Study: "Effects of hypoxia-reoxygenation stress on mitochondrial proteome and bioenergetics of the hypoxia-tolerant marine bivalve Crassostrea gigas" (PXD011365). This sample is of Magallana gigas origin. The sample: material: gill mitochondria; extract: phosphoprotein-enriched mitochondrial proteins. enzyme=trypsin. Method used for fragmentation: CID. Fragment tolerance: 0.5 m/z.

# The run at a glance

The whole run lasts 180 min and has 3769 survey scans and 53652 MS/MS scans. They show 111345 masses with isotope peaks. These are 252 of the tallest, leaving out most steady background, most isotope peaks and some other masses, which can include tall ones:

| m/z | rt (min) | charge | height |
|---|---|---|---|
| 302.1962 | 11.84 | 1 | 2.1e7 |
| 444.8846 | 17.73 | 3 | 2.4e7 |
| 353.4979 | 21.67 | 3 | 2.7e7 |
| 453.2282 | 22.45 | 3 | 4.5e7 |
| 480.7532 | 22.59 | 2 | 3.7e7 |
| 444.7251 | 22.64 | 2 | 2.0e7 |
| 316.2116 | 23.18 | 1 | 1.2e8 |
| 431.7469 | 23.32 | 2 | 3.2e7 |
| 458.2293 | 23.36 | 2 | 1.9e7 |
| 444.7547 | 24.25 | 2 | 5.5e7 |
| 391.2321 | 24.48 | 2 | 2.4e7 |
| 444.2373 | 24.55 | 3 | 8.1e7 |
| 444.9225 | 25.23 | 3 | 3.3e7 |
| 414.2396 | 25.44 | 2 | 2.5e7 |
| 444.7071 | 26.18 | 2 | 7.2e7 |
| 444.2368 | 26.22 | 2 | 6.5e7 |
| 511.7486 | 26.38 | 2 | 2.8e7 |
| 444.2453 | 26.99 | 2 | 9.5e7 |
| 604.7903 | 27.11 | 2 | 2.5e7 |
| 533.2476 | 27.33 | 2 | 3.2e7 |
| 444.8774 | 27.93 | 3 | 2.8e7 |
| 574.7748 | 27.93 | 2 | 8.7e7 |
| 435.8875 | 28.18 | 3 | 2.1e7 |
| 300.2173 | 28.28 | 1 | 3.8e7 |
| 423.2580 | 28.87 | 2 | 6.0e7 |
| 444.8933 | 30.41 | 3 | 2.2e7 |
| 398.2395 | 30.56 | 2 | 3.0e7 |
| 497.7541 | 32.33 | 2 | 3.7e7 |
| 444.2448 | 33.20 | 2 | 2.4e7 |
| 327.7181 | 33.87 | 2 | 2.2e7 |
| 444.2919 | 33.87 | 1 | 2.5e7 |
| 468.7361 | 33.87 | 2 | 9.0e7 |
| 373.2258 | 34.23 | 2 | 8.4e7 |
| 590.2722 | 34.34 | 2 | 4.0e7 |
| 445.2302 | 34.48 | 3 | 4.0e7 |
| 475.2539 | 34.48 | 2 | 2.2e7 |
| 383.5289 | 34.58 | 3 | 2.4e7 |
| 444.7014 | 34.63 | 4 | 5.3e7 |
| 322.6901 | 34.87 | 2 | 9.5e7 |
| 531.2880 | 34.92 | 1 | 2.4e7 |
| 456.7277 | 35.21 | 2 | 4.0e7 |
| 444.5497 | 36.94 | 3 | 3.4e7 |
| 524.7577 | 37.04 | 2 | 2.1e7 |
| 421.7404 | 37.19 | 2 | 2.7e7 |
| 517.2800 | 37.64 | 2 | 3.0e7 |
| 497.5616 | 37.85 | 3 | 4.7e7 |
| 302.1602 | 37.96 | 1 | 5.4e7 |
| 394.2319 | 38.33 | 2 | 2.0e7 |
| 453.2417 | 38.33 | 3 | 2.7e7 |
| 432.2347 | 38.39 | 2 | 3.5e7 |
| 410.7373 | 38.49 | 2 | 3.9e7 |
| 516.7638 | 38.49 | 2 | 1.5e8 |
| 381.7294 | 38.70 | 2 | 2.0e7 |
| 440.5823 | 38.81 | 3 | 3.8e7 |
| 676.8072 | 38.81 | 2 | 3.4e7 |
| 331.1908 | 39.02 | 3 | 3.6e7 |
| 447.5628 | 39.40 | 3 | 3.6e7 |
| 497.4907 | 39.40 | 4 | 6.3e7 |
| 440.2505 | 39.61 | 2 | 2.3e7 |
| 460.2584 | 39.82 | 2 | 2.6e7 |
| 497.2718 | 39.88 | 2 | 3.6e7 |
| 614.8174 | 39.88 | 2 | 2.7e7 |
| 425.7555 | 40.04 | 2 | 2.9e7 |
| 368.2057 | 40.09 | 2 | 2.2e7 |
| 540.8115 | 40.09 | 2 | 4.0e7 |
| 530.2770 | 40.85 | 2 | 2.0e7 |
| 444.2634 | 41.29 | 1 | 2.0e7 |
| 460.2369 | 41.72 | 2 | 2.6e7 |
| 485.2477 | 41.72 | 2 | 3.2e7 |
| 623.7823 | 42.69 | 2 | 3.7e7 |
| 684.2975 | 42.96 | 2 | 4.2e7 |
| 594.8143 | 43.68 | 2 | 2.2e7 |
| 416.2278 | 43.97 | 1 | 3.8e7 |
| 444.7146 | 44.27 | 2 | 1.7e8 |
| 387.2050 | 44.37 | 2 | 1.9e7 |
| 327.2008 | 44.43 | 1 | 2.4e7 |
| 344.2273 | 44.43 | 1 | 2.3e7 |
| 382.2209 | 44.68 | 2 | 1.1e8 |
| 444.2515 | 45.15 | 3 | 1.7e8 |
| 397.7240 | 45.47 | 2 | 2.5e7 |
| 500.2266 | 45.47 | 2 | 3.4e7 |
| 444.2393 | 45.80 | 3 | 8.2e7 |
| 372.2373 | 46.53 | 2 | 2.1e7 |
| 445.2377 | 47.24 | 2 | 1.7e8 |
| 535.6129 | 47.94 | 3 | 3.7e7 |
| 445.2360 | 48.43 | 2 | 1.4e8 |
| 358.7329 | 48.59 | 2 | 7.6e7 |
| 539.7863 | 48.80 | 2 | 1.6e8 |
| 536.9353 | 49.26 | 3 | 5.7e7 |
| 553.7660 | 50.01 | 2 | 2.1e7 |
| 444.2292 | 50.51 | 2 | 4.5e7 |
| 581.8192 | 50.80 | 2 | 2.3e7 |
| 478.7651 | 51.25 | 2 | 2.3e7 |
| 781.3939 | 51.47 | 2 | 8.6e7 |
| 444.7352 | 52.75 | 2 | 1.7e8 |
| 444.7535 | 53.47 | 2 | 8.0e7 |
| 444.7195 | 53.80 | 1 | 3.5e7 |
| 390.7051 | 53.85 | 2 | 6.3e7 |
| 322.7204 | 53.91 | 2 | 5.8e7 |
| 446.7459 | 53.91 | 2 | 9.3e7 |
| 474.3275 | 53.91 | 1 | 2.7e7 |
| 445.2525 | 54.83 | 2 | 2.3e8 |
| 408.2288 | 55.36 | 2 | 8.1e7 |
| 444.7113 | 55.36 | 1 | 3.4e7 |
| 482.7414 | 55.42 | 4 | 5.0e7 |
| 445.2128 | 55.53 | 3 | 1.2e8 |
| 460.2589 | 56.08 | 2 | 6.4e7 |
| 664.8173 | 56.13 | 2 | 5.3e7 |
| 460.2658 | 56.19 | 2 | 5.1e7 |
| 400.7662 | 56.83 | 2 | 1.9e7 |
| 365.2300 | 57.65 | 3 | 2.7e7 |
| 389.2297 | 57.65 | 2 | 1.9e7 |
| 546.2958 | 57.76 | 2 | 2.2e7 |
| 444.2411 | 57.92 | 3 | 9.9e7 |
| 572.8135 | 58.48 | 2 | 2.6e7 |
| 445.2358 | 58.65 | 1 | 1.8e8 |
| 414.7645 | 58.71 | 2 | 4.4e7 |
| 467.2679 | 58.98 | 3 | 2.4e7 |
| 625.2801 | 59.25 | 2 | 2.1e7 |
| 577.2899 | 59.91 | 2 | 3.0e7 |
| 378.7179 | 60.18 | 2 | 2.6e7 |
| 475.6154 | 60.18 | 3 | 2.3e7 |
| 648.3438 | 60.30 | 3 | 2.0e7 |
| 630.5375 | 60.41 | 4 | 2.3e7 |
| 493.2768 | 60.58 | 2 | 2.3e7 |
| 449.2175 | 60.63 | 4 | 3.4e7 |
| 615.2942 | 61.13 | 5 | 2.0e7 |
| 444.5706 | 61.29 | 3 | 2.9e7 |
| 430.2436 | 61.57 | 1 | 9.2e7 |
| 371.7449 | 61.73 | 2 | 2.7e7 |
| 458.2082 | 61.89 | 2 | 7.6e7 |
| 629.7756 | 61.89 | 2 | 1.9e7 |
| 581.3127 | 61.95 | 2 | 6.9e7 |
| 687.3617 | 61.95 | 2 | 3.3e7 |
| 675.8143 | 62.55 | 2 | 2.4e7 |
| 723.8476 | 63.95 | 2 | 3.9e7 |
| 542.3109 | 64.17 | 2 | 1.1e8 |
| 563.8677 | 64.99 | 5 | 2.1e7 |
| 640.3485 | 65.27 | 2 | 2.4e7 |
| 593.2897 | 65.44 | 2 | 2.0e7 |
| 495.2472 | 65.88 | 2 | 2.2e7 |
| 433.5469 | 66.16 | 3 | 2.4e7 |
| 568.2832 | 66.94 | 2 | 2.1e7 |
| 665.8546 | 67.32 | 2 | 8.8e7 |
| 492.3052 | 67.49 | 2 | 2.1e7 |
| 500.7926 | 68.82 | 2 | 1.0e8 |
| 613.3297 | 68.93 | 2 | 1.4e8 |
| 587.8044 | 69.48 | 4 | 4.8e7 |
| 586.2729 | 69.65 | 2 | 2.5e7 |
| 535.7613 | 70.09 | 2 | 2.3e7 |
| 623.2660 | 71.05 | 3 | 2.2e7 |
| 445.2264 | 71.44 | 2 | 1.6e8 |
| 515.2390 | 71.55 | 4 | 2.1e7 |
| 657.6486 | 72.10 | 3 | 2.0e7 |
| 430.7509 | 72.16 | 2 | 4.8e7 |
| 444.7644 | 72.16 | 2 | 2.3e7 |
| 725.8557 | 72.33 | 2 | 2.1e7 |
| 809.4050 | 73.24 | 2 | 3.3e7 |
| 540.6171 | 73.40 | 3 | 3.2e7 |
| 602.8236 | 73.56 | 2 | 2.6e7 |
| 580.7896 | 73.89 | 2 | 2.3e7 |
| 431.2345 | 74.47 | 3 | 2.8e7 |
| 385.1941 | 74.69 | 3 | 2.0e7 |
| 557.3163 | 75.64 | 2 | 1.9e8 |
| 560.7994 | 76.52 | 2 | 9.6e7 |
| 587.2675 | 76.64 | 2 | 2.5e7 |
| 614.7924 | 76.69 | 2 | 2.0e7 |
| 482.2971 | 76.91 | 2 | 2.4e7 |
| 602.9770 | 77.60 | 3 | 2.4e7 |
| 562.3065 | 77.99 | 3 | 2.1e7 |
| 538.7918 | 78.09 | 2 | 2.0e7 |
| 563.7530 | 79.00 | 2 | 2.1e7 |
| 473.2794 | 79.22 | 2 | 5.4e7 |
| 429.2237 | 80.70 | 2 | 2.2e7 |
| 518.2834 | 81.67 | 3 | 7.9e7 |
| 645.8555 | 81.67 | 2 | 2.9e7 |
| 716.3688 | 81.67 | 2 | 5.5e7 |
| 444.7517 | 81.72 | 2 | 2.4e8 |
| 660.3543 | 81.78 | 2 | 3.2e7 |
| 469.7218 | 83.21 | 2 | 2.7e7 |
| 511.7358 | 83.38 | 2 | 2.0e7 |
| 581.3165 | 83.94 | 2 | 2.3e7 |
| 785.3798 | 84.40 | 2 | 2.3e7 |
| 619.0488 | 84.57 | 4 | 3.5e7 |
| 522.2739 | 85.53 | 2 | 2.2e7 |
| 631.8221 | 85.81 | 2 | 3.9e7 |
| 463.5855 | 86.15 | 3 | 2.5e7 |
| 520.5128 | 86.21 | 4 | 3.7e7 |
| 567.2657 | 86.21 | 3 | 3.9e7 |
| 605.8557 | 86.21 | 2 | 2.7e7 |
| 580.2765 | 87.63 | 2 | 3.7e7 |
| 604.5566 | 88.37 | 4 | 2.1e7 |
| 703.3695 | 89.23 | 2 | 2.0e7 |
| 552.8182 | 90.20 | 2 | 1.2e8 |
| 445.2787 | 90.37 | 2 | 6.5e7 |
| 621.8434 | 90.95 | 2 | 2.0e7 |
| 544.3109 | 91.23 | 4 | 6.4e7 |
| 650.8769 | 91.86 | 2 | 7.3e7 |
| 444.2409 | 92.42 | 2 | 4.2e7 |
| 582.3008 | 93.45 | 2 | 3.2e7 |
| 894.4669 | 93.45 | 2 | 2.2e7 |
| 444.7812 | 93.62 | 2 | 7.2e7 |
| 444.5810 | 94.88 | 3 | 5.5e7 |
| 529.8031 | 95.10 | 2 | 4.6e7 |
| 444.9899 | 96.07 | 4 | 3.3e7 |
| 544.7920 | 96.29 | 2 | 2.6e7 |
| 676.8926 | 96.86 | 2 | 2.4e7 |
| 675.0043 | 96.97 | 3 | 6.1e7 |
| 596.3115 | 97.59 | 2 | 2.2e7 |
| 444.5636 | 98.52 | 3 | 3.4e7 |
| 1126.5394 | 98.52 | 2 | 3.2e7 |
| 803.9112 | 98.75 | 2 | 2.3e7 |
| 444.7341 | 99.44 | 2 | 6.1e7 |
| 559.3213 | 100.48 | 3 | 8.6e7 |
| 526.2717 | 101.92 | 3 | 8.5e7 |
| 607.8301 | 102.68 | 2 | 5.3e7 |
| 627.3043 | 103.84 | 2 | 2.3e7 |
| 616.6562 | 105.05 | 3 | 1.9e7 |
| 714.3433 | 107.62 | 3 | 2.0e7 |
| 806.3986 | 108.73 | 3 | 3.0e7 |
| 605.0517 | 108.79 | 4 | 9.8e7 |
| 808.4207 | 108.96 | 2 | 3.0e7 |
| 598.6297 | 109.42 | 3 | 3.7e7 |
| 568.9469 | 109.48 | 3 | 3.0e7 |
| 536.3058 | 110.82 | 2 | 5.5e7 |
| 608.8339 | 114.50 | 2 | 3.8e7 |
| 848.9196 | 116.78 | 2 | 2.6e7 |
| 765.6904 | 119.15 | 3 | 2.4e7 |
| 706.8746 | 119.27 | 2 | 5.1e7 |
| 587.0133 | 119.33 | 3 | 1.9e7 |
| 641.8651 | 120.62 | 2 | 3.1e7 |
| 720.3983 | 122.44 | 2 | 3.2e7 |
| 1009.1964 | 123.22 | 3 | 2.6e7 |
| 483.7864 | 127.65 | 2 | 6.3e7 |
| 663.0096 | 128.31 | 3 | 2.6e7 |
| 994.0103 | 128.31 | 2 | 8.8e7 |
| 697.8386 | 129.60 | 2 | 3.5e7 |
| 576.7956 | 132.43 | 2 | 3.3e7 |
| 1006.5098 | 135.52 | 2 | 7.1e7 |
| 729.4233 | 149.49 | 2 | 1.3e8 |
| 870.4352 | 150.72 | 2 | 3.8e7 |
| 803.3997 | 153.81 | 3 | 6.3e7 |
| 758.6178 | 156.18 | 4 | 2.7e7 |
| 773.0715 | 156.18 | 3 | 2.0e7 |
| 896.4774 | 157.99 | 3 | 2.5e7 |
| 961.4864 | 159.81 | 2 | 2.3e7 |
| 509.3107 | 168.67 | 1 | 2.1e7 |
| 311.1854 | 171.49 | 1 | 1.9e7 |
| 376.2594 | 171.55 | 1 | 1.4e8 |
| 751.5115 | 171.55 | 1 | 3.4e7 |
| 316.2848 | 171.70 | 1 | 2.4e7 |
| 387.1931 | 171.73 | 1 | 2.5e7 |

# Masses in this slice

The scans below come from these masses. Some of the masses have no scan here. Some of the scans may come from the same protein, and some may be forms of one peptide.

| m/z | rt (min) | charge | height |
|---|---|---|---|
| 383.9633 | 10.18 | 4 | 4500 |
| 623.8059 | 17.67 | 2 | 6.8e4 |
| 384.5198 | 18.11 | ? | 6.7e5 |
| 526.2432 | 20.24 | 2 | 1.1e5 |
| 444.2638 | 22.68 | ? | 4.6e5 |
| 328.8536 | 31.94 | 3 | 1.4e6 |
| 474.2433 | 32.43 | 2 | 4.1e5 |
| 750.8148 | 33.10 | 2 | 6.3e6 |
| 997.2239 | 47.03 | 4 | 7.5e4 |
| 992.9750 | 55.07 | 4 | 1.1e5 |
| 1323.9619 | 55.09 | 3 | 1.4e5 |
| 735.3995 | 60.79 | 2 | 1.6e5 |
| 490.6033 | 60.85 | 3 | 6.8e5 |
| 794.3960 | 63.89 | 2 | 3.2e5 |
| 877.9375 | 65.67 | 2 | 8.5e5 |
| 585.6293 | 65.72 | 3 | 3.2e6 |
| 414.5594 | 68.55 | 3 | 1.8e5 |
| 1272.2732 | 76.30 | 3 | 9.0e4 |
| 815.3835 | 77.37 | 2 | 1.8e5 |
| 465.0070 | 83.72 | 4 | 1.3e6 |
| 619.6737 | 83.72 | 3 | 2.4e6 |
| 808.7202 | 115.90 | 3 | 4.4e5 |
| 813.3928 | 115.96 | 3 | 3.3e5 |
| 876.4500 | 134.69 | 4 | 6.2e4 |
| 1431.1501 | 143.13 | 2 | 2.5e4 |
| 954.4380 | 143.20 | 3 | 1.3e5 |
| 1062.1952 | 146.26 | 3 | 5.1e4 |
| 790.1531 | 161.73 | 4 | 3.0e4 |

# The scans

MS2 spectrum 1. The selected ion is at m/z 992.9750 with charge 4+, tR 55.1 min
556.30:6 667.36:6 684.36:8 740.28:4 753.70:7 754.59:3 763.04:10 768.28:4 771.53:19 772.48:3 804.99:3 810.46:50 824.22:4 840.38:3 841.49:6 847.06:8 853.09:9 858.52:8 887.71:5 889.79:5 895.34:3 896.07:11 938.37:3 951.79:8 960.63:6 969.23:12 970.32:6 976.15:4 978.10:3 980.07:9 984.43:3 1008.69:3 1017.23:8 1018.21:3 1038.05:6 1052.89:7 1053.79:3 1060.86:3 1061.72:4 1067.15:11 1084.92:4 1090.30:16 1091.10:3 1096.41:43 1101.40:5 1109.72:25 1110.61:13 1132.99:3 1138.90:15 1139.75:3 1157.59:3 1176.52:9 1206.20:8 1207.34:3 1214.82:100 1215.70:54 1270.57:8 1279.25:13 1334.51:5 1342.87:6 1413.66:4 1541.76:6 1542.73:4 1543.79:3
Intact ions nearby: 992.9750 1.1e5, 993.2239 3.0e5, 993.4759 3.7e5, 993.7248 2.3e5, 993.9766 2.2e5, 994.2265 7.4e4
Proposed sequence: LNSQLQSSQGNQQQPINANQQQAGGNVDTMNAAEKEK
Conf.: probable, 90%
From: Golgi integral membrane protein 4 (CGI_10014123, K1PP50, Magallana gigas)
Peak annotations: y(17)^2+ at 896.07, y(21)^2+ at 1109.72, y(23)^2+ +PI at 1214.82, y(23)^3+ at 810.46, y(24)^3+ +Q at 853.09, y(25)^2+ +Q at 1342.87, y(30)^3+ at 1067.15, y(32)^3+ +QS at 1138.90, y(33)^3+ +L at 1176.52, b(5) at 556.30, b(6) +Q at 684.36, b(8) +SS at 858.52, b(11) +QGN at 1157.59, b(13) +QQ at 1413.66, b(14) +Q at 1541.76, b(18)^2+ at 969.23, b(20)^2+ +NQ at 1090.30, y(24)-H2O^3+ at 847.06, b(6)-NH3 at 667.36, b(8)-NH3 at 841.49, y(19)^2+ or b(19)-H2O^2+ at 1017.23, b(14) isotope at 1542.73

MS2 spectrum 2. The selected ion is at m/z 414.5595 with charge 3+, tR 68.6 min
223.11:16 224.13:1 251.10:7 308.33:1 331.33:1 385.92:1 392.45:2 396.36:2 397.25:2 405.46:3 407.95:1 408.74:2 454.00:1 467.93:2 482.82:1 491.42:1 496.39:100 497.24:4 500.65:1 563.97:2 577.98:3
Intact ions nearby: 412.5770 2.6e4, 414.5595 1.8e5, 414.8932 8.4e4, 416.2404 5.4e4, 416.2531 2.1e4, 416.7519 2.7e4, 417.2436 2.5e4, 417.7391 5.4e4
Proposed sequence: SYGLYIVDRR
Conf.: secure, 99%
From: Glycogen [starch] synthase (CGI_10017418, K1QSC1, Magallana gigas)
Peak annotations: y(8)^2+ at 496.39, y(9)^2+ +Y at 577.98, b(2) +SY at 251.10, a(2) at 223.11, precursor-H2O^3+ at 408.74

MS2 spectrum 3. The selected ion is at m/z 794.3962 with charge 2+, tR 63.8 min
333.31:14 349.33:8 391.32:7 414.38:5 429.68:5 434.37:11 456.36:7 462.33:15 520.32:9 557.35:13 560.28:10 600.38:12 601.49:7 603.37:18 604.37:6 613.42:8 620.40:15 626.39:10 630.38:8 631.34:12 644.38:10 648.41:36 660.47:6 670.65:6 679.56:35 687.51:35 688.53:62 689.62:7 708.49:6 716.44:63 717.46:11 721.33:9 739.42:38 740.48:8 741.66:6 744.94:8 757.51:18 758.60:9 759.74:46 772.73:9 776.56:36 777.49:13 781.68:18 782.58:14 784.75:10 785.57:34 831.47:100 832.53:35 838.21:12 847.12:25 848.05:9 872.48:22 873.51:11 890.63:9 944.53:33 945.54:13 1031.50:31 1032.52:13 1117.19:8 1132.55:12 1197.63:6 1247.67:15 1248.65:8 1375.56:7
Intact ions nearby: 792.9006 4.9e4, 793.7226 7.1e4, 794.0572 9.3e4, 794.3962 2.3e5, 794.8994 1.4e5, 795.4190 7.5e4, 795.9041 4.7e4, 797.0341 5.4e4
Proposed sequence: VIQDTSIDPVESER
Conf.: secure, 99%
From: methylcrotonoyl-CoA carboxylase (CGI_10020786, K1QJ46, Magallana gigas)
Peak annotations: y(3) +SER at 391.32, y(4) +E at 520.32, y(6) +PV at 716.44, y(7) +D at 831.47, y(8) +I at 944.53, y(9) +S at 1031.50, y(10) +T at 1132.55, y(11) +D at 1247.67, y(12) +Q at 1375.56, y(12)^2+ at 688.53, y(13)^2+ +I at 744.94, b(4) at 456.36, b(5) +T at 557.35, b(6) +S at 644.38, b(7) +I at 757.51, b(8) +D at 872.48, b(11) +PVE at 1197.63, y(12)-H2O^2+ at 679.56, b(6)-H2O at 626.39, b(7)-H2O at 739.42, precursor-H2O^2+ at 785.57, y(6) isotope at 717.46, b(7) isotope at 758.60, y(7) isotope at 832.53, b(8) isotope at 873.51, y(8) isotope at 945.54, y(9) isotope at 1032.52, y(11) isotope at 1248.65

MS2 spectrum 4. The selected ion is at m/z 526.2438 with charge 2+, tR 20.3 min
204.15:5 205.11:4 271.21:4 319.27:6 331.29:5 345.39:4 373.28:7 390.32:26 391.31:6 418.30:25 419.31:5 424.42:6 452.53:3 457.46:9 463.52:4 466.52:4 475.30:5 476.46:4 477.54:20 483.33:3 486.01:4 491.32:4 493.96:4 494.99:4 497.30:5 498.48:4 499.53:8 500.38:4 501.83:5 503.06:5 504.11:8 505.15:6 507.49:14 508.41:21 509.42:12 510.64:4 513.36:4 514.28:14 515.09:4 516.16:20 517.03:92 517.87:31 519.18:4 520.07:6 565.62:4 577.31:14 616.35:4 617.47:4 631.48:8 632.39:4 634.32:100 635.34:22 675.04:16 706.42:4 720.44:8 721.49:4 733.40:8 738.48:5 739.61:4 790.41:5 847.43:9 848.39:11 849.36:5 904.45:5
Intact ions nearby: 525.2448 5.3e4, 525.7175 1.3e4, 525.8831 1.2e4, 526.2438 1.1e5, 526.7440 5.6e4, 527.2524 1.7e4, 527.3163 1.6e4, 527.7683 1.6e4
Proposed sequence: FGGGVGGGSGDGK
Conf.: secure, 99%
From: THO complex subunit 4-A (CGI_10025768, K1QKQ8, Magallana gigas)
Peak annotations: y(2) +GK at 204.15, y(7) at 577.31, y(8) +G at 634.32, y(10) +GV at 790.41, y(11) +G at 847.43, y(12) +G at 904.45, b(5) at 418.30, b(6) +G at 475.30, b(11) at 848.39, y(8)-H2O at 616.35, b(7)-H2O at 514.28, a(5) at 390.32, y(9) or b(10) at 733.40, precursor-H2O^2+ at 517.03, b(5) isotope at 419.31, b(7)-H2O isotope at 515.09, y(8) isotope at 635.34, b(11) isotope at 849.36

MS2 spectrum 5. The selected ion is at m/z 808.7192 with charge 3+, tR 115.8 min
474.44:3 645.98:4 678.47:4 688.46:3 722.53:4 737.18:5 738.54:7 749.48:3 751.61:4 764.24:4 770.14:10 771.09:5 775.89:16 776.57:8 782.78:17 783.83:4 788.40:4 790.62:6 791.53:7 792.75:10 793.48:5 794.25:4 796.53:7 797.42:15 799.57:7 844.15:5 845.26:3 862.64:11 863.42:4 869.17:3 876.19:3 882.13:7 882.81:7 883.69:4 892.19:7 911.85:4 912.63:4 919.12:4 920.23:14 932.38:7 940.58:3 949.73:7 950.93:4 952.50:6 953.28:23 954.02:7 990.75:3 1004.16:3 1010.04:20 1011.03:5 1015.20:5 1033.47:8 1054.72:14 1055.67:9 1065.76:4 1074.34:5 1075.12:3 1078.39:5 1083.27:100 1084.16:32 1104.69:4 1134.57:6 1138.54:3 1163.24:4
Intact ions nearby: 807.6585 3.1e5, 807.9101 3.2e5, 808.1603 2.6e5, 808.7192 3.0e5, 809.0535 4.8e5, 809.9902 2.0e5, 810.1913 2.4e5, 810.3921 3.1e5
Proposed sequence: VC[Carbamidomethyl]GPLDEDEKFTTEDVDLLTK
Conf.: secure, 99%
From: UDP-glucose:glycoprotein glucosyltransferase 1 (A0A8W8IXA6, Magallana gigas)
Peak annotations: y(4) at 474.44, y(6) +VD at 688.46, y(8) +ED at 932.38, y(9) +T at 1033.47, y(10) +T at 1134.57, y(13)^2+ +EKF at 770.14, y(18)^2+ at 1054.72, y(19)^2+ +G at 1083.27, y(20)^3+ +C[Carbamidomethyl] at 775.89

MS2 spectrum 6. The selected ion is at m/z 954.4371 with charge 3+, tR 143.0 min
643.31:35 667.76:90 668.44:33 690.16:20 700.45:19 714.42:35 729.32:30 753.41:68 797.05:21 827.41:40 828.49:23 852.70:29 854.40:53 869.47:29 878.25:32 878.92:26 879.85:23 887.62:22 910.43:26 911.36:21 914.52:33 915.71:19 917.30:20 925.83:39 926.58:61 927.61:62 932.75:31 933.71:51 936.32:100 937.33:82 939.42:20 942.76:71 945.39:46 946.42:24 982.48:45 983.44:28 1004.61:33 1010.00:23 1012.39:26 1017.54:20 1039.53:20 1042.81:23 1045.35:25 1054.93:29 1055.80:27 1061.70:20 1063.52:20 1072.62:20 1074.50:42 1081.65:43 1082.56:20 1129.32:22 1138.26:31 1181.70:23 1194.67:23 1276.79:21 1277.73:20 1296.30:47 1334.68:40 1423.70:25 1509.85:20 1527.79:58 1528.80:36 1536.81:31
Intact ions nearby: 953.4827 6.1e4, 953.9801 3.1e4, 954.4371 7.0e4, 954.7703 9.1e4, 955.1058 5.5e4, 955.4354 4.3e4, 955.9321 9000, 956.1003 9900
Proposed sequence: TDLQELNDLDLEGAPYGYTPFC[Carbamidomethyl]SSR
Conf.: probable, 90%
From: UDP-glucose:glycoprotein glucosyltransferase 1 (A0A8W8IXA6, Magallana gigas)
Peak annotations: y(6) at 753.41, y(7) +T at 854.40, y(8) +Y at 1017.54, y(9) +G at 1074.50, y(11) +PY at 1334.68, y(16)^2+ at 910.43, y(19)^2+ +NDL at 1081.65, y(20)^2+ +L at 1138.26, b(6) at 700.45, b(14) at 1527.79, b(18)^2+ at 1004.61, b(19)^2+ +T at 1054.93, y(19)-H2O^2+ at 1072.62, b(14) isotope at 1528.80

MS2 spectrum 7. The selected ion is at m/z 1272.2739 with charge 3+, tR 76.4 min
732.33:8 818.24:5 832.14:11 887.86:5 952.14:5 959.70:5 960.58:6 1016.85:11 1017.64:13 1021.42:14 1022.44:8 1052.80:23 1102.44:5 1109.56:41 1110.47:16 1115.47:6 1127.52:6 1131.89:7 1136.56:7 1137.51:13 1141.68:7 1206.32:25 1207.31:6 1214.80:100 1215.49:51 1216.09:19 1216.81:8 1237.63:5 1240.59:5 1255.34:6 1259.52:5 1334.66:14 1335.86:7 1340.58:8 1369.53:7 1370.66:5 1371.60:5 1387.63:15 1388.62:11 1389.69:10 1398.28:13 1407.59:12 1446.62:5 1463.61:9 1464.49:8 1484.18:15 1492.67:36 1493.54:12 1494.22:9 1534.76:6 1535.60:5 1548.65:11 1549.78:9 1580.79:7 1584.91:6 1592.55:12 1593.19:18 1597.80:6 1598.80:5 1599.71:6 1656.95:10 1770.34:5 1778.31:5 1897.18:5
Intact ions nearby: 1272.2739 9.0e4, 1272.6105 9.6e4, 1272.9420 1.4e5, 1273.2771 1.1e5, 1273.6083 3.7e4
Proposed sequence: FLDQQSLGNQQQPINANQQQAGGNVDTMNAAEKEK
Conf.: probable, 90%
From: a variant or close relative of Golgi integral membrane protein 4 (CGI_10014123, K1PP50, Magallana gigas)
Peak annotations: y(9) at 1021.42, y(10) +D at 1136.56, y(14) at 1463.61, y(14)^2+ at 732.33, y(15) +A at 1534.76, y(19)^2+ at 1016.85, y(20)^2+ +A at 1052.80, y(21)^2+ +N at 1109.56, y(23)^2+ +PI at 1214.80, y(28)^2+ at 1492.67, y(29)^2+ +L at 1548.65, y(30)^2+ +S at 1592.55, b(11) at 1259.52, b(12) +Q at 1387.63, b(14) +PI at 1597.80, b(25)^2+ at 1340.58, b(33)^2+ at 1770.34, y(14)-NH3 at 1446.62, b(12)-H2O at 1369.53, b(14)-NH3 at 1580.79, y(16)^2+ or b(7) at 832.14, y(9) isotope at 1022.44, b(12) isotope at 1388.62, y(14) isotope at 1464.49, y(15) isotope at 1535.60, b(14) isotope at 1598.80

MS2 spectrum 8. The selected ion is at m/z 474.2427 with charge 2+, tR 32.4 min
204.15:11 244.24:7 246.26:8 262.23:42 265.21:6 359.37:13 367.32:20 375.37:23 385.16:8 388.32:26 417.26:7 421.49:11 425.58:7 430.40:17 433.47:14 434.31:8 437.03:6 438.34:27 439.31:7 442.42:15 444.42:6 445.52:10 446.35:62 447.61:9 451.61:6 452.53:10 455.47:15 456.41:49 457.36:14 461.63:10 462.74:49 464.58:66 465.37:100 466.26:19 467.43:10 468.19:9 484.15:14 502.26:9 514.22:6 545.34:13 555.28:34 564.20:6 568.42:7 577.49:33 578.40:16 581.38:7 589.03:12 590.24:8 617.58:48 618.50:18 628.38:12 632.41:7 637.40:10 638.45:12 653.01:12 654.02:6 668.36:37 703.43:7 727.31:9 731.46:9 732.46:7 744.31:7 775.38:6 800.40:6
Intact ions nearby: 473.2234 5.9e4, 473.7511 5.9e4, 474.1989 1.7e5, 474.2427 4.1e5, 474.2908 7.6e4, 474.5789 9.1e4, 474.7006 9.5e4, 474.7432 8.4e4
Proposed sequence: EDASVAISR
Conf.: secure, 99%
From: a variant or close relative of UDP-glucose:glycoprotein glucosyltransferase 1 (A0A8W8IXA6, Magallana gigas)
Peak annotations: y(2) +SR at 262.23, y(3) +I at 375.37, y(4) +A at 446.35, y(5) +V at 545.34, y(6) +S at 632.41, y(7) +A at 703.43, b(5) at 502.26, y(2)-H2O at 244.24, y(8)-H2O at 800.40, b(4)-H2O at 385.16, b(6)-H2O at 555.28, b(7)-H2O at 668.36, precursor-H2O^2+ at 465.37

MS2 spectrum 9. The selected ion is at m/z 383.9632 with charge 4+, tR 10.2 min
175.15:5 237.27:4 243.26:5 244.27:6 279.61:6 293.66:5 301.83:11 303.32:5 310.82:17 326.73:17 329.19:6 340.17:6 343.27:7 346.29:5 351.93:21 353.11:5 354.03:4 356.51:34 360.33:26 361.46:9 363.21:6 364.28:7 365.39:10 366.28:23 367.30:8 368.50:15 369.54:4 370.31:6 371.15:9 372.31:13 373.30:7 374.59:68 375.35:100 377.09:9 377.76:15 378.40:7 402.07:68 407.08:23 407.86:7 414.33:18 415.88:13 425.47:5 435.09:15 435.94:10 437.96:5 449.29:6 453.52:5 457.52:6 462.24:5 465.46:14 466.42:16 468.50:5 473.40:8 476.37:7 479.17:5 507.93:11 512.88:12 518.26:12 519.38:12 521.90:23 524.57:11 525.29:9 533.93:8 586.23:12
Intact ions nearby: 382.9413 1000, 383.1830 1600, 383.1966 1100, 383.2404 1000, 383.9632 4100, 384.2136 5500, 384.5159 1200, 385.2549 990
Proposed sequence: ETVHHVQTQIGKR
Conf.: secure, 99%
From: Glycogen [starch] synthase (CGI_10017418, K1QSC1, Magallana gigas)
Peak annotations: y(1) +R at 175.15, y(3) +GK at 360.33, y(4) +I at 473.40, y(6)^2+ +TQ at 351.93, y(7)^2+ +Q at 415.88, y(8)^2+ +V at 465.46, y(9)^2+ +H at 533.93, y(9)^3+ at 356.51, y(10)^3+ +H at 402.07, b(5)-H2O at 586.23, y(3) isotope at 361.46

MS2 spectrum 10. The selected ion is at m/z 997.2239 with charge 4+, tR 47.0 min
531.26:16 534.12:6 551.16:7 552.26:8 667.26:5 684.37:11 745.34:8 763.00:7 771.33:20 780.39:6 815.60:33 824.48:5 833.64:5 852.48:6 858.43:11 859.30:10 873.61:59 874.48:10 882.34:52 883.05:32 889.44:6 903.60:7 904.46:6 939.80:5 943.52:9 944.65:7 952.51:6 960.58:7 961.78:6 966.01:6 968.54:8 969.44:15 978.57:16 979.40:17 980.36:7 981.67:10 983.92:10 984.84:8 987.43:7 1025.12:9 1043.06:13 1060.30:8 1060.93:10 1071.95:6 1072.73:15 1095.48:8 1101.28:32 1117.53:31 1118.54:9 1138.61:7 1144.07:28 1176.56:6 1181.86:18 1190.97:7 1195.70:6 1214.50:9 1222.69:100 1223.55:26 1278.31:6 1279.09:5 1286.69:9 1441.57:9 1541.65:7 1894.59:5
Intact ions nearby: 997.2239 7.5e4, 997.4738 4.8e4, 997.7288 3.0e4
Proposed sequence: LNSQLQSSQGNQQQPINANQQQAGGNVDTM[Oxidation]NAAEKEK with an M+1 precursor
Conf.: favoured, 80%
Alternatives: other, outside chance, 20%
From: Golgi integral membrane protein 4 (CGI_10014123, K1PP50, Magallana gigas), if the peptide is right
Peak annotations: y(19)^2+ at 1025.12, y(20)^2+ +A at 1060.93, y(21)^2+ +N at 1117.53, y(21)^3+ at 745.34, y(23)^2+ +PI at 1222.69, y(23)^3+ at 815.60, y(24)^2+ +Q at 1286.69, y(26)^3+ +QQ at 943.52, y(27)^3+ +N at 981.67, y(31)^3+ at 1101.28, y(32)^3+ +Q at 1144.07, y(33)^3+ +L at 1181.86, b(6) at 684.37, b(8) +SS at 858.43, b(14) at 1541.65, b(6)-NH3 at 667.26, b(7) or y(7)-H2O at 771.33, b(9)-NH3 or b(18)^2+ at 969.44

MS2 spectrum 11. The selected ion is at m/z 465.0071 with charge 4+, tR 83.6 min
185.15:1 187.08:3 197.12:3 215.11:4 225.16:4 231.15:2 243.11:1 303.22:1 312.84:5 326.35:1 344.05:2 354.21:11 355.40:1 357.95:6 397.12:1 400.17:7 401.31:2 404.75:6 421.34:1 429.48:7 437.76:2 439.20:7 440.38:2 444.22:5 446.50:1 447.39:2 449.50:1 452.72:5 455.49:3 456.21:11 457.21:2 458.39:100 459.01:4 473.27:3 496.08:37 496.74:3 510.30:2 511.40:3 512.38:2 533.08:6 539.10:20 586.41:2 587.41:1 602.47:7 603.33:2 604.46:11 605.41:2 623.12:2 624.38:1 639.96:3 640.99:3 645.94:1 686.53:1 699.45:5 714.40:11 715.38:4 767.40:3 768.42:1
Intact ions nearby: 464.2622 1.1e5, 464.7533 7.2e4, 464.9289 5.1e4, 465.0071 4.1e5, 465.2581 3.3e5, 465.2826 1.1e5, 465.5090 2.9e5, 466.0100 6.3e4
Proposed sequence: ELEISNLKDEVANVKR
Conf.: secure, 98%
From: Golgi integral membrane protein 4 (CGI_10014123, K1PP50, Magallana gigas)
Peak annotations: y(12)^3+ at 458.39, y(13)^3+ +I at 496.08, y(14)^3+ +E at 539.10, b(2)-H2O at 225.16, b(3)-H2O at 354.21, a(2) at 215.11, b(3)-H2O isotope at 355.40

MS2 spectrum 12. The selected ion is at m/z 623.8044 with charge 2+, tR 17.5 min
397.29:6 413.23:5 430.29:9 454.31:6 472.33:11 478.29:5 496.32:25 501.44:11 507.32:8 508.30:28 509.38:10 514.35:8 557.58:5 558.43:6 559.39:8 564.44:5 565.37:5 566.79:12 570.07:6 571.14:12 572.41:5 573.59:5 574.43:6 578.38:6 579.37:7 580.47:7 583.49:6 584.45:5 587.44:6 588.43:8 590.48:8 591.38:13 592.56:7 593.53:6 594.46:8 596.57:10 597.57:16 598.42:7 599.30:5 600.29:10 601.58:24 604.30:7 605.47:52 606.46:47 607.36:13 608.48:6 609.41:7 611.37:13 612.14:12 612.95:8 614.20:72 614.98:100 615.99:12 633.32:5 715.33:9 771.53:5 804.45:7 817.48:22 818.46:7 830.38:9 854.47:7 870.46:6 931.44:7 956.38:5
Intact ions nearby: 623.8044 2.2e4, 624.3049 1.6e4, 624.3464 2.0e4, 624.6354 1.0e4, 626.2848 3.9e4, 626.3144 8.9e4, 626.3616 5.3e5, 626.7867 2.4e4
Proposed sequence: ESVNDPKTNSR
Conf.: outside chance, 30%
Alternatives: other, favoured, 70%
From: Uncharacterized protein (A0A8W8NZ01, Magallana gigas), if the peptide is right
Peak annotations: y(5) at 605.47, y(7) +DP at 817.48, y(8) +N at 931.44, b(4) at 430.29, y(5)-H2O at 587.44, y(5)-NH3 at 588.43, b(4)-NH3 at 413.23, b(8)-NH3 at 854.47, precursor-H2O^2+ at 614.98, y(7) isotope at 818.46

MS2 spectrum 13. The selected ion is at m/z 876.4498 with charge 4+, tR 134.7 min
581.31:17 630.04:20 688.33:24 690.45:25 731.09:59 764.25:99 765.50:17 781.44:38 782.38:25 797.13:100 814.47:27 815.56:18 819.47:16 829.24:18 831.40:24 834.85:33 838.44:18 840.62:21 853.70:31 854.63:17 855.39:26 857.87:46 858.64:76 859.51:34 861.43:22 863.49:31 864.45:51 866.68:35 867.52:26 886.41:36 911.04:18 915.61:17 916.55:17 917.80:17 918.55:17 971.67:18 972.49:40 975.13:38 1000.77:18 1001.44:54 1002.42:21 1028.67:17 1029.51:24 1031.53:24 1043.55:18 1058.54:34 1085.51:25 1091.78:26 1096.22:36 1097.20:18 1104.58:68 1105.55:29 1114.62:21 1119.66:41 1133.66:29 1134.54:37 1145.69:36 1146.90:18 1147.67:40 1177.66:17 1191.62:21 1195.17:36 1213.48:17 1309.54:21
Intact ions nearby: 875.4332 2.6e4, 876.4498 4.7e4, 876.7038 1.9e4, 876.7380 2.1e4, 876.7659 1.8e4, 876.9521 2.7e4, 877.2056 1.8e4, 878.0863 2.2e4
Proposed sequence: DQHSAIKLPADPDTPAYQIEVVLDPVSQEAQK
Conf.: probable, 90%
From: UDP-glucose:glycoprotein glucosyltransferase 1 (A0A8W8IXA6, Magallana gigas)
Peak annotations: y(6) at 690.45, y(8) +PV at 886.41, y(9) +D at 1001.44, y(10) +L at 1114.62, y(11) +V at 1213.48, y(19)^2+ at 1058.54, b(17)^2+ at 911.04, b(18)^2+ +Q at 975.13, b(19)^2+ +I at 1031.53, b(20)^2+ +E at 1096.22, b(21)^2+ +V at 1145.69, b(21)^3+ at 764.25, b(22)^2+ +V at 1195.17, b(24)^2+ +LD at 1309.54, b(10)-H2O at 1043.55, y(9) isotope at 1002.42

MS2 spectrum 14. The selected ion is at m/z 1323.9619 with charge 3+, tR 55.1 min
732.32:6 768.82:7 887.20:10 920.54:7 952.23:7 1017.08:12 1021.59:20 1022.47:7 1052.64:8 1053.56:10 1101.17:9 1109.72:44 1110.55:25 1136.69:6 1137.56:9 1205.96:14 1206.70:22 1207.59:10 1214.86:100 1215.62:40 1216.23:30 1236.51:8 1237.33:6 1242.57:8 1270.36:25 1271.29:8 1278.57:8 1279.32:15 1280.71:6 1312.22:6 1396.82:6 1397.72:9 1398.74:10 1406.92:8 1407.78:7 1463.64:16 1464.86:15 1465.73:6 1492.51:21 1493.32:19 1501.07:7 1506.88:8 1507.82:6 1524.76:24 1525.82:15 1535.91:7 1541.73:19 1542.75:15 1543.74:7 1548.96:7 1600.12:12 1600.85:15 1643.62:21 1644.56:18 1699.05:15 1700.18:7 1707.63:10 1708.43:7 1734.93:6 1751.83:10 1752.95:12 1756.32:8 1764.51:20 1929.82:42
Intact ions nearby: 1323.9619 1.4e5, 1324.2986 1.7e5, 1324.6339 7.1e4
Proposed sequence: LNSQLQSSQGNQQ[Deamidated]QPINANQQQAGGNVDTMNAAEKEK
Conf.: outside chance, 20%
Alternatives: LNSQLQSSQGN[Deamidated]QQQPINANQQQAGGNVDTMNAAEKEK, outside chance, 20%; LNSQLQSSQGNQ[Deamidated]QQPINANQQQAGGNVDTMNAAEKEK, outside chance, 10%; LNSQLQSSQ[Deamidated]GNQQQPINANQQQAGGNVDTMNAAEKEK, outside chance, 10%; other, uncertain, 40%
The peaks do not settle the modification site.
From: Golgi integral membrane protein 4 (CGI_10014123, K1PP50, Magallana gigas), if the peptide is right
Peak annotations for the leading candidate: y(8) at 920.54, y(9) +T at 1021.59, y(10) +D at 1136.69, y(14) at 1463.64, y(14)^2+ at 732.32, y(19)^2+ at 1017.08, y(20)^2+ +A at 1052.64, y(21)^2+ +N at 1109.72, y(23)^2+ +PI at 1214.86, y(24)^2+ +Q at 1278.57, y(30)^2+ at 1600.12, y(31)^2+ +S at 1643.62, y(32)^2+ +Q at 1707.63, y(33)^2+ +L at 1764.51, b(16) at 1752.95, b(13)-NH3 at 1397.72, b(14)-H2O at 1524.76, b(16)-H2O at 1734.93, y(9) isotope at 1022.47

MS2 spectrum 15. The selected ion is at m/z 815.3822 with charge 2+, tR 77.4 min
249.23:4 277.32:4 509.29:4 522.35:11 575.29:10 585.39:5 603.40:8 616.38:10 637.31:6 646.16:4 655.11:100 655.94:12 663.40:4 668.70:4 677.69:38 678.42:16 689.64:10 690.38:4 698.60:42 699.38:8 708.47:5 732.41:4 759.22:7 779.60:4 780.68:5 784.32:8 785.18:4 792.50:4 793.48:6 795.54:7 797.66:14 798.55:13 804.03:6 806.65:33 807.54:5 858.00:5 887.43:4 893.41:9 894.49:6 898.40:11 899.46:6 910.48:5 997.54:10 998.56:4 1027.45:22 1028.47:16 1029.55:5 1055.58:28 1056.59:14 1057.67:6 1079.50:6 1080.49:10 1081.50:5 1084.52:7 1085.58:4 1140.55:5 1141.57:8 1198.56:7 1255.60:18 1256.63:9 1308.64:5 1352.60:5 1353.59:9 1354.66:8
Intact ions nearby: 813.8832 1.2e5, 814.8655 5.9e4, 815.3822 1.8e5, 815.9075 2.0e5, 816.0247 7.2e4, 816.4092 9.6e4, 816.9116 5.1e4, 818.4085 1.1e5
Proposed sequence: SFSPAIENFQQM[Oxidation]SK
Conf.: secure, 99%
From: UDP-glucose:glycoprotein glucosyltransferase 1 (A0A8W8IXA6, Magallana gigas)
Peak annotations: y(4) at 509.29, y(5) +Q at 637.31, y(6) +F at 784.32, y(7) +N at 898.40, y(8) +E at 1027.45, y(9) +I at 1140.55, y(11) +PA at 1308.64, y(11)^2+ at 655.11, y(12)^2+ +S at 698.60, b(6) at 603.40, b(7) +E at 732.41, b(6)-H2O at 585.39, a(6) at 575.29, precursor-H2O^2+ at 806.65, y(6) isotope at 785.18, y(7) isotope at 899.46, y(8) isotope at 1028.47

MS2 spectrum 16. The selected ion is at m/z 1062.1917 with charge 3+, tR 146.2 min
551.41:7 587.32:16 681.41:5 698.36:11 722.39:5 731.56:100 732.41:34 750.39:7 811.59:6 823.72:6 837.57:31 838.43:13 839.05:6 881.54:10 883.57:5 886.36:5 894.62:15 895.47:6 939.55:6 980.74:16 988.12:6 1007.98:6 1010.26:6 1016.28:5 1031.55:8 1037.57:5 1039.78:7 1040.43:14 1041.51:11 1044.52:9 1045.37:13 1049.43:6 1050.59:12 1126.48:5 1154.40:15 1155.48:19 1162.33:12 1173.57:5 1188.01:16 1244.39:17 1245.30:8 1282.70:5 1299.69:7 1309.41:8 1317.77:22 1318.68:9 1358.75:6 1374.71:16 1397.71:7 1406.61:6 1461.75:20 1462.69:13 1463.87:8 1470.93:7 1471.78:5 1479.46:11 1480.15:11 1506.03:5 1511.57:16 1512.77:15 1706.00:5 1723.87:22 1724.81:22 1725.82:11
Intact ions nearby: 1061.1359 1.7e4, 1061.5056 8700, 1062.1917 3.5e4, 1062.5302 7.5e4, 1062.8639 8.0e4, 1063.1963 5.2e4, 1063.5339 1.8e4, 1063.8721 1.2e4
Proposed sequence: NIPLIFLQNTQDNPDPPLSGEMYGNQLR
Conf.: secure, 99%
From: methylcrotonoyl-CoA carboxylase (CGI_10020786, K1QJ46, Magallana gigas)
Peak annotations: y(5) at 587.32, y(6) +Y at 750.39, y(7) +M at 881.54, y(8) +E at 1010.26, y(10) +SG at 1154.40, y(13) +PPL at 1461.75, y(13)^2+ at 731.56, y(15)^2+ +PD at 837.57, y(16)^2+ +N at 894.62, y(21)^2+ at 1188.01, y(22)^2+ +L at 1244.39, y(23)^2+ +F at 1317.77, y(26)^2+ +PLI at 1479.46, b(5) at 551.41, b(6) +F at 698.36, b(7) +L at 811.59, b(8) +Q at 939.55, b(11) +NTQ at 1282.70, b(12) +D at 1397.71, b(13) +N at 1511.57, b(15) +PD at 1723.87, b(23)^2+ at 1299.69, y(9)-H2O at 1049.43, b(6)-NH3 at 681.41, b(19)-H2O^2+ or y(9)-NH3 at 1050.59, y(13) isotope at 1462.69, b(13) isotope at 1512.77, b(15) isotope at 1724.81

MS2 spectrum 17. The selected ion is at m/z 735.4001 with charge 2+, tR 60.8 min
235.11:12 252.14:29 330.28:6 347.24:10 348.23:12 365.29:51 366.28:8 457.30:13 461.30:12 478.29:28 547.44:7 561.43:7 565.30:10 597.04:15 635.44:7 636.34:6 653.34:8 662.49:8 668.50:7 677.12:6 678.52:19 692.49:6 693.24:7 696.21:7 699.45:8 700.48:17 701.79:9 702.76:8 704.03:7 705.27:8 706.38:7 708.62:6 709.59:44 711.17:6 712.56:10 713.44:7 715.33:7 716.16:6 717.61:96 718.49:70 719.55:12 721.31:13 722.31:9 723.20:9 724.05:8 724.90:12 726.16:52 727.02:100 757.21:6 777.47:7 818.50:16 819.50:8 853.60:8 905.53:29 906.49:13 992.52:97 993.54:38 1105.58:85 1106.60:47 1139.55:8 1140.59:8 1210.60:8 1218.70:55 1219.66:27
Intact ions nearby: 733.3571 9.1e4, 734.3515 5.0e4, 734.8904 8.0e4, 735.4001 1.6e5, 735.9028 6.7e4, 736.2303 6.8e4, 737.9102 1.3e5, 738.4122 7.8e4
Proposed sequence: NHLISSSSELAALK
Conf.: secure, 99%
From: UDP-glucose:glycoprotein glucosyltransferase 1 (A0A8W8IXA6, Magallana gigas)
Peak annotations: y(8) at 818.50, y(9) +S at 905.53, y(10) +S at 992.52, y(11) +I at 1105.58, y(12) +L at 1218.70, y(13)^2+ +H at 678.52, b(2) +NH at 252.14, b(3) +L at 365.29, b(4) +I at 478.29, b(5) +S at 565.30, b(11) at 1139.55, b(12) +A at 1210.60, b(2)-NH3 at 235.11, b(3)-H2O at 347.24, b(3)-NH3 at 348.23, b(4)-NH3 at 461.30, b(5)-H2O at 547.44, b(6)-NH3 at 635.44, b(7)-H2O at 721.31, precursor-H2O^2+ at 726.16, y(8) isotope at 819.50, y(9) isotope at 906.49, y(10) isotope at 993.54, y(11) isotope at 1106.60, y(12) isotope at 1219.66

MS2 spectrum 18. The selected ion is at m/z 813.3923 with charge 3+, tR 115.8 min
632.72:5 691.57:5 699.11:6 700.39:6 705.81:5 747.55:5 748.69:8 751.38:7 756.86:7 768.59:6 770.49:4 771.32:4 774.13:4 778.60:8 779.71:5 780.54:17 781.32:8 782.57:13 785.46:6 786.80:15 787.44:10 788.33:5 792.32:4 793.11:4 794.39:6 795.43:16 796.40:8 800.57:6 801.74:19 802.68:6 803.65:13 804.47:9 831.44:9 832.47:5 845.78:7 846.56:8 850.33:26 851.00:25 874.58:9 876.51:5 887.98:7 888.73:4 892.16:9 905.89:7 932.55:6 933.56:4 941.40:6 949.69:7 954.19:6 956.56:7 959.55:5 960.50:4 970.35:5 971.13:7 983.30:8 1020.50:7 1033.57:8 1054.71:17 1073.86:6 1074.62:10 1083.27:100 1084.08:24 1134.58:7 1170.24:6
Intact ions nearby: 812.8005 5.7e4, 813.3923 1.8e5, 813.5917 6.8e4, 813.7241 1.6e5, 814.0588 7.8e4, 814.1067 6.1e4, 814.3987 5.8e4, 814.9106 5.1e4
Compared with scan 5, this peptide measures about 14.02 Da heavier. Recurring here: that scan's y(8), y(9), y(10), y(18)^2+ and y(19)^2+. Moved by the same mass, divided by the ion's charge: that scan's y(20)^3+ to 780.54.
Proposed sequence: VC[Propionamide]GPLDEDEKFTTEDVDLLTK
Conf.: probable, 90%
From: UDP-glucose:glycoprotein glucosyltransferase 1 (A0A8W8IXA6, Magallana gigas)
Peak annotations: y(7) at 803.65, y(8) +E at 932.55, y(9) +T at 1033.57, y(10) +T at 1134.58, y(15)^2+ at 892.16, y(18)^2+ +PLD at 1054.71, y(19)^2+ +G at 1083.27, y(20)^3+ +C[Propionamide] at 780.54, y(8) isotope at 933.56

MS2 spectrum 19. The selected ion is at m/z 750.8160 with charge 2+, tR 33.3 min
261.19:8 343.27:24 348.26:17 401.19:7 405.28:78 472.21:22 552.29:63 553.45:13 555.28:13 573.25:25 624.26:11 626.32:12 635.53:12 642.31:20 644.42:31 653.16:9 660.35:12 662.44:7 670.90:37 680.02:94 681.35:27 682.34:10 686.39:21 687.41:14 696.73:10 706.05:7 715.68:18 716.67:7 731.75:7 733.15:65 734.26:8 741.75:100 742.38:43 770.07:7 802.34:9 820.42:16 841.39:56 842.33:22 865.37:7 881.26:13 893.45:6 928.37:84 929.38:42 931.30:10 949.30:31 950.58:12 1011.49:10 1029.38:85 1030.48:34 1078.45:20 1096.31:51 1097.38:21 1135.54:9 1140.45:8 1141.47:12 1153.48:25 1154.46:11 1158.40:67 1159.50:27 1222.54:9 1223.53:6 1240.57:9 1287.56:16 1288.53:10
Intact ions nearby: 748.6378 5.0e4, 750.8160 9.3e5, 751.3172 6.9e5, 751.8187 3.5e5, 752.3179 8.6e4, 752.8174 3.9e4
Proposed sequence: unknown

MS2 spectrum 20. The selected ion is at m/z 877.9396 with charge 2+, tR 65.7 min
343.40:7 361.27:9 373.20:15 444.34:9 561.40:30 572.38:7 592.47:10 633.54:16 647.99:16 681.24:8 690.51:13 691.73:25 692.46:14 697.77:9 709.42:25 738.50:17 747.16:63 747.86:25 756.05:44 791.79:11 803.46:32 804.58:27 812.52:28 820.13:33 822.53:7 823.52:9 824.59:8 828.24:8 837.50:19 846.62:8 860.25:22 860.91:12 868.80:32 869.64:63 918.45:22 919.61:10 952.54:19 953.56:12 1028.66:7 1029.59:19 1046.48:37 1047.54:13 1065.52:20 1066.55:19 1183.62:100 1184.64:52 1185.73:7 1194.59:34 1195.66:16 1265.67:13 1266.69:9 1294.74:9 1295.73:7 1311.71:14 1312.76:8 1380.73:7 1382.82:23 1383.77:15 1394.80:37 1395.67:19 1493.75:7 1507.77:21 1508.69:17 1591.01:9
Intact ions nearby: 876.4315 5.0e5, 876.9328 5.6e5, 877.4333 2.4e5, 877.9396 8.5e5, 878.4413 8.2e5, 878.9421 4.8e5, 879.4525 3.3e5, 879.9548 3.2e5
Proposed sequence: MLQAQHQDLEAELTK
Conf.: secure, 99%
From: Golgi integral membrane protein 4 (CGI_10014123, K1PP50, Magallana gigas)
Peak annotations: y(3) +LTK at 361.27, y(5) +AE at 561.40, y(6) +E at 690.51, y(7) +L at 803.46, y(8) +D at 918.45, y(9) +Q at 1046.48, y(10) +H at 1183.62, y(10)^2+ at 592.47, y(11) +Q at 1311.71, y(12) +A at 1382.82, y(13)^2+ +Q at 756.05, y(14)^2+ +L at 812.52, b(3) +MLQ at 373.20, b(4) +A at 444.34, b(5) +Q at 572.38, b(6) +H at 709.42, b(7) +Q at 837.50, b(8) +D at 952.54, b(9) +L at 1065.52, b(10) +E at 1194.59, b(11) +A at 1265.67, b(11)^2+ at 633.54, b(12) +E at 1394.80, b(13) +L at 1507.77, y(3)-H2O at 343.40, y(9)-H2O at 1028.66, y(9)-NH3 at 1029.59, y(11)-NH3 at 1294.74, y(13)-NH3 at 1493.75, y(13)-H2O^2+ at 747.16, b(6)-NH3 at 692.46, precursor-H2O^2+ at 868.80, y(8) isotope at 919.61, b(8) isotope at 953.56, y(10) isotope at 1184.64, b(10) isotope at 1195.66, b(11) isotope at 1266.69, y(11)-NH3 isotope at 1295.73, y(11) isotope at 1312.76, y(12) isotope at 1383.77, b(12) isotope at 1395.67, b(13) isotope at 1508.69

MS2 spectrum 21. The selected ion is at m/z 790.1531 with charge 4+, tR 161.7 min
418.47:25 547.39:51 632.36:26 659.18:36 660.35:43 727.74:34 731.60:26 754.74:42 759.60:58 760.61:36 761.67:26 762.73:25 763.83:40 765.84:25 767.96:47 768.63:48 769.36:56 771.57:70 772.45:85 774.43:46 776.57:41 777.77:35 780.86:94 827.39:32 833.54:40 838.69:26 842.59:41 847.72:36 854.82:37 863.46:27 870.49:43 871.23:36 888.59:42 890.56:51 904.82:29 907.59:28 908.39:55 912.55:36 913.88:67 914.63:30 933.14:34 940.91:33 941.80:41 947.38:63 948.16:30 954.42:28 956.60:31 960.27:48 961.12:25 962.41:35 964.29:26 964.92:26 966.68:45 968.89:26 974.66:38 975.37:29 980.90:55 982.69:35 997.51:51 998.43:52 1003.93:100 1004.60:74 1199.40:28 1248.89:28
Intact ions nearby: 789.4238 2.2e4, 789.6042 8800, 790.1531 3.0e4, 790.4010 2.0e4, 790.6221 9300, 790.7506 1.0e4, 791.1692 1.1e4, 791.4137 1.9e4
Proposed sequence: unassigned

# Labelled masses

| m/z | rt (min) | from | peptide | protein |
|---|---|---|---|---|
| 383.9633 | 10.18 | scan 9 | ETVHHVQTQIGKR | Glycogen [starch] synthase (K1QSC1) |
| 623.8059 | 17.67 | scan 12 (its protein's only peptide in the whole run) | ESVNDPKTNSR (only a guess) | Uncharacterized protein (A0A8W8NZ01), if the peptide is right (rests on one peptide) |
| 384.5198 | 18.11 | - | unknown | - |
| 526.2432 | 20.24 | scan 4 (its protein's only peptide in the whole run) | FGGGVGGGSGDGK | THO complex subunit 4-A (K1QKQ8) (rests on one peptide) |
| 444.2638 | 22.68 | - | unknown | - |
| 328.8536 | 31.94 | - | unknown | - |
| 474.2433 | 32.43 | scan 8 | EDASVAISR | a variant or close relative of UDP-glucose:glycoprotein glucosyltransferase 1 (A0A8W8IXA6) |
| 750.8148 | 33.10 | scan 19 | unknown | - |
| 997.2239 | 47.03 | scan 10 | LNSQLQSSQGNQQQPINANQQQAGGNVDTM[Oxidation]NAAEKEK with an M+1 precursor (uncertain) | Golgi integral membrane protein 4 (K1PP50), if the peptide is right |
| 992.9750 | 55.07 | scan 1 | LNSQLQSSQGNQQQPINANQQQAGGNVDTMNAAEKEK | Golgi integral membrane protein 4 (K1PP50) |
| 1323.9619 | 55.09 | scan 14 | LNSQLQSSQGNQQ[Deamidated]QPINANQQQAGGNVDTMNAAEKEK (only a guess) | Golgi integral membrane protein 4 (K1PP50), if the peptide is right |
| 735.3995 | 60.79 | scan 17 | NHLISSSSELAALK | UDP-glucose:glycoprotein glucosyltransferase 1 (A0A8W8IXA6) |
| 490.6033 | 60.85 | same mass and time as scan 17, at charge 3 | NHLISSSSELAALK | UDP-glucose:glycoprotein glucosyltransferase 1 (A0A8W8IXA6) |
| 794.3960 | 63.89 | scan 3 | VIQDTSIDPVESER | methylcrotonoyl-CoA carboxylase (K1QJ46) |
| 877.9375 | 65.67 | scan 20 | MLQAQHQDLEAELTK | Golgi integral membrane protein 4 (K1PP50) |
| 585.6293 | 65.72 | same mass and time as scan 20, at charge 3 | MLQAQHQDLEAELTK | Golgi integral membrane protein 4 (K1PP50) |
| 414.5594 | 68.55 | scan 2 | SYGLYIVDRR | Glycogen [starch] synthase (K1QSC1) |
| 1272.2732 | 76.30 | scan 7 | FLDQQSLGNQQQPINANQQQAGGNVDTMNAAEKEK | a variant or close relative of Golgi integral membrane protein 4 (K1PP50) |
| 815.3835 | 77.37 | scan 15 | SFSPAIENFQQM[Oxidation]SK | UDP-glucose:glycoprotein glucosyltransferase 1 (A0A8W8IXA6) |
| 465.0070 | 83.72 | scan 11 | ELEISNLKDEVANVKR | Golgi integral membrane protein 4 (K1PP50) |
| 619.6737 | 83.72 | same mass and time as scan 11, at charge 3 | ELEISNLKDEVANVKR | Golgi integral membrane protein 4 (K1PP50) |
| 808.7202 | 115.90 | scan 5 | VC[Carbamidomethyl]GPLDEDEKFTTEDVDLLTK | UDP-glucose:glycoprotein glucosyltransferase 1 (A0A8W8IXA6) |
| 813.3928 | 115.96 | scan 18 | VC[Propionamide]GPLDEDEKFTTEDVDLLTK | UDP-glucose:glycoprotein glucosyltransferase 1 (A0A8W8IXA6) |
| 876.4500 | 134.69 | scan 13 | DQHSAIKLPADPDTPAYQIEVVLDPVSQEAQK | UDP-glucose:glycoprotein glucosyltransferase 1 (A0A8W8IXA6) |
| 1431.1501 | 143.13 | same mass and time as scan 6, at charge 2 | TDLQELNDLDLEGAPYGYTPFC[Carbamidomethyl]SSR | UDP-glucose:glycoprotein glucosyltransferase 1 (A0A8W8IXA6) |
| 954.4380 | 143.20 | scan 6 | TDLQELNDLDLEGAPYGYTPFC[Carbamidomethyl]SSR | UDP-glucose:glycoprotein glucosyltransferase 1 (A0A8W8IXA6) |
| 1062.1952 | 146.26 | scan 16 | NIPLIFLQNTQDNPDPPLSGEMYGNQLR | methylcrotonoyl-CoA carboxylase (K1QJ46) |
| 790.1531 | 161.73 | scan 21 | unknown | - |

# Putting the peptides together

- Scans 1, 7, 11 and 20: 4 peptides of Golgi integral membrane protein 4 (CGI_10014123, K1PP50, Magallana gigas) or of its close relatives. Scans 10 and 14 may belong here too.
- Scans 2 and 9: 2 peptides of Glycogen [starch] synthase (CGI_10017418, K1QSC1, Magallana gigas). These scans cover residues 378-390 and 534-543 of its 725 residues.
- Scans 3 and 16: 2 peptides of methylcrotonoyl-CoA carboxylase (CGI_10020786, K1QJ46, Magallana gigas). These scans cover residues 46-59 and 402-429 of its 612 residues.
- Scans 5, 6, 8, 13, 15, 17 and 18: 6 peptides of UDP-glucose:glycoprotein glucosyltransferase 1 (A0A8W8IXA6, Magallana gigas) or of its close relatives.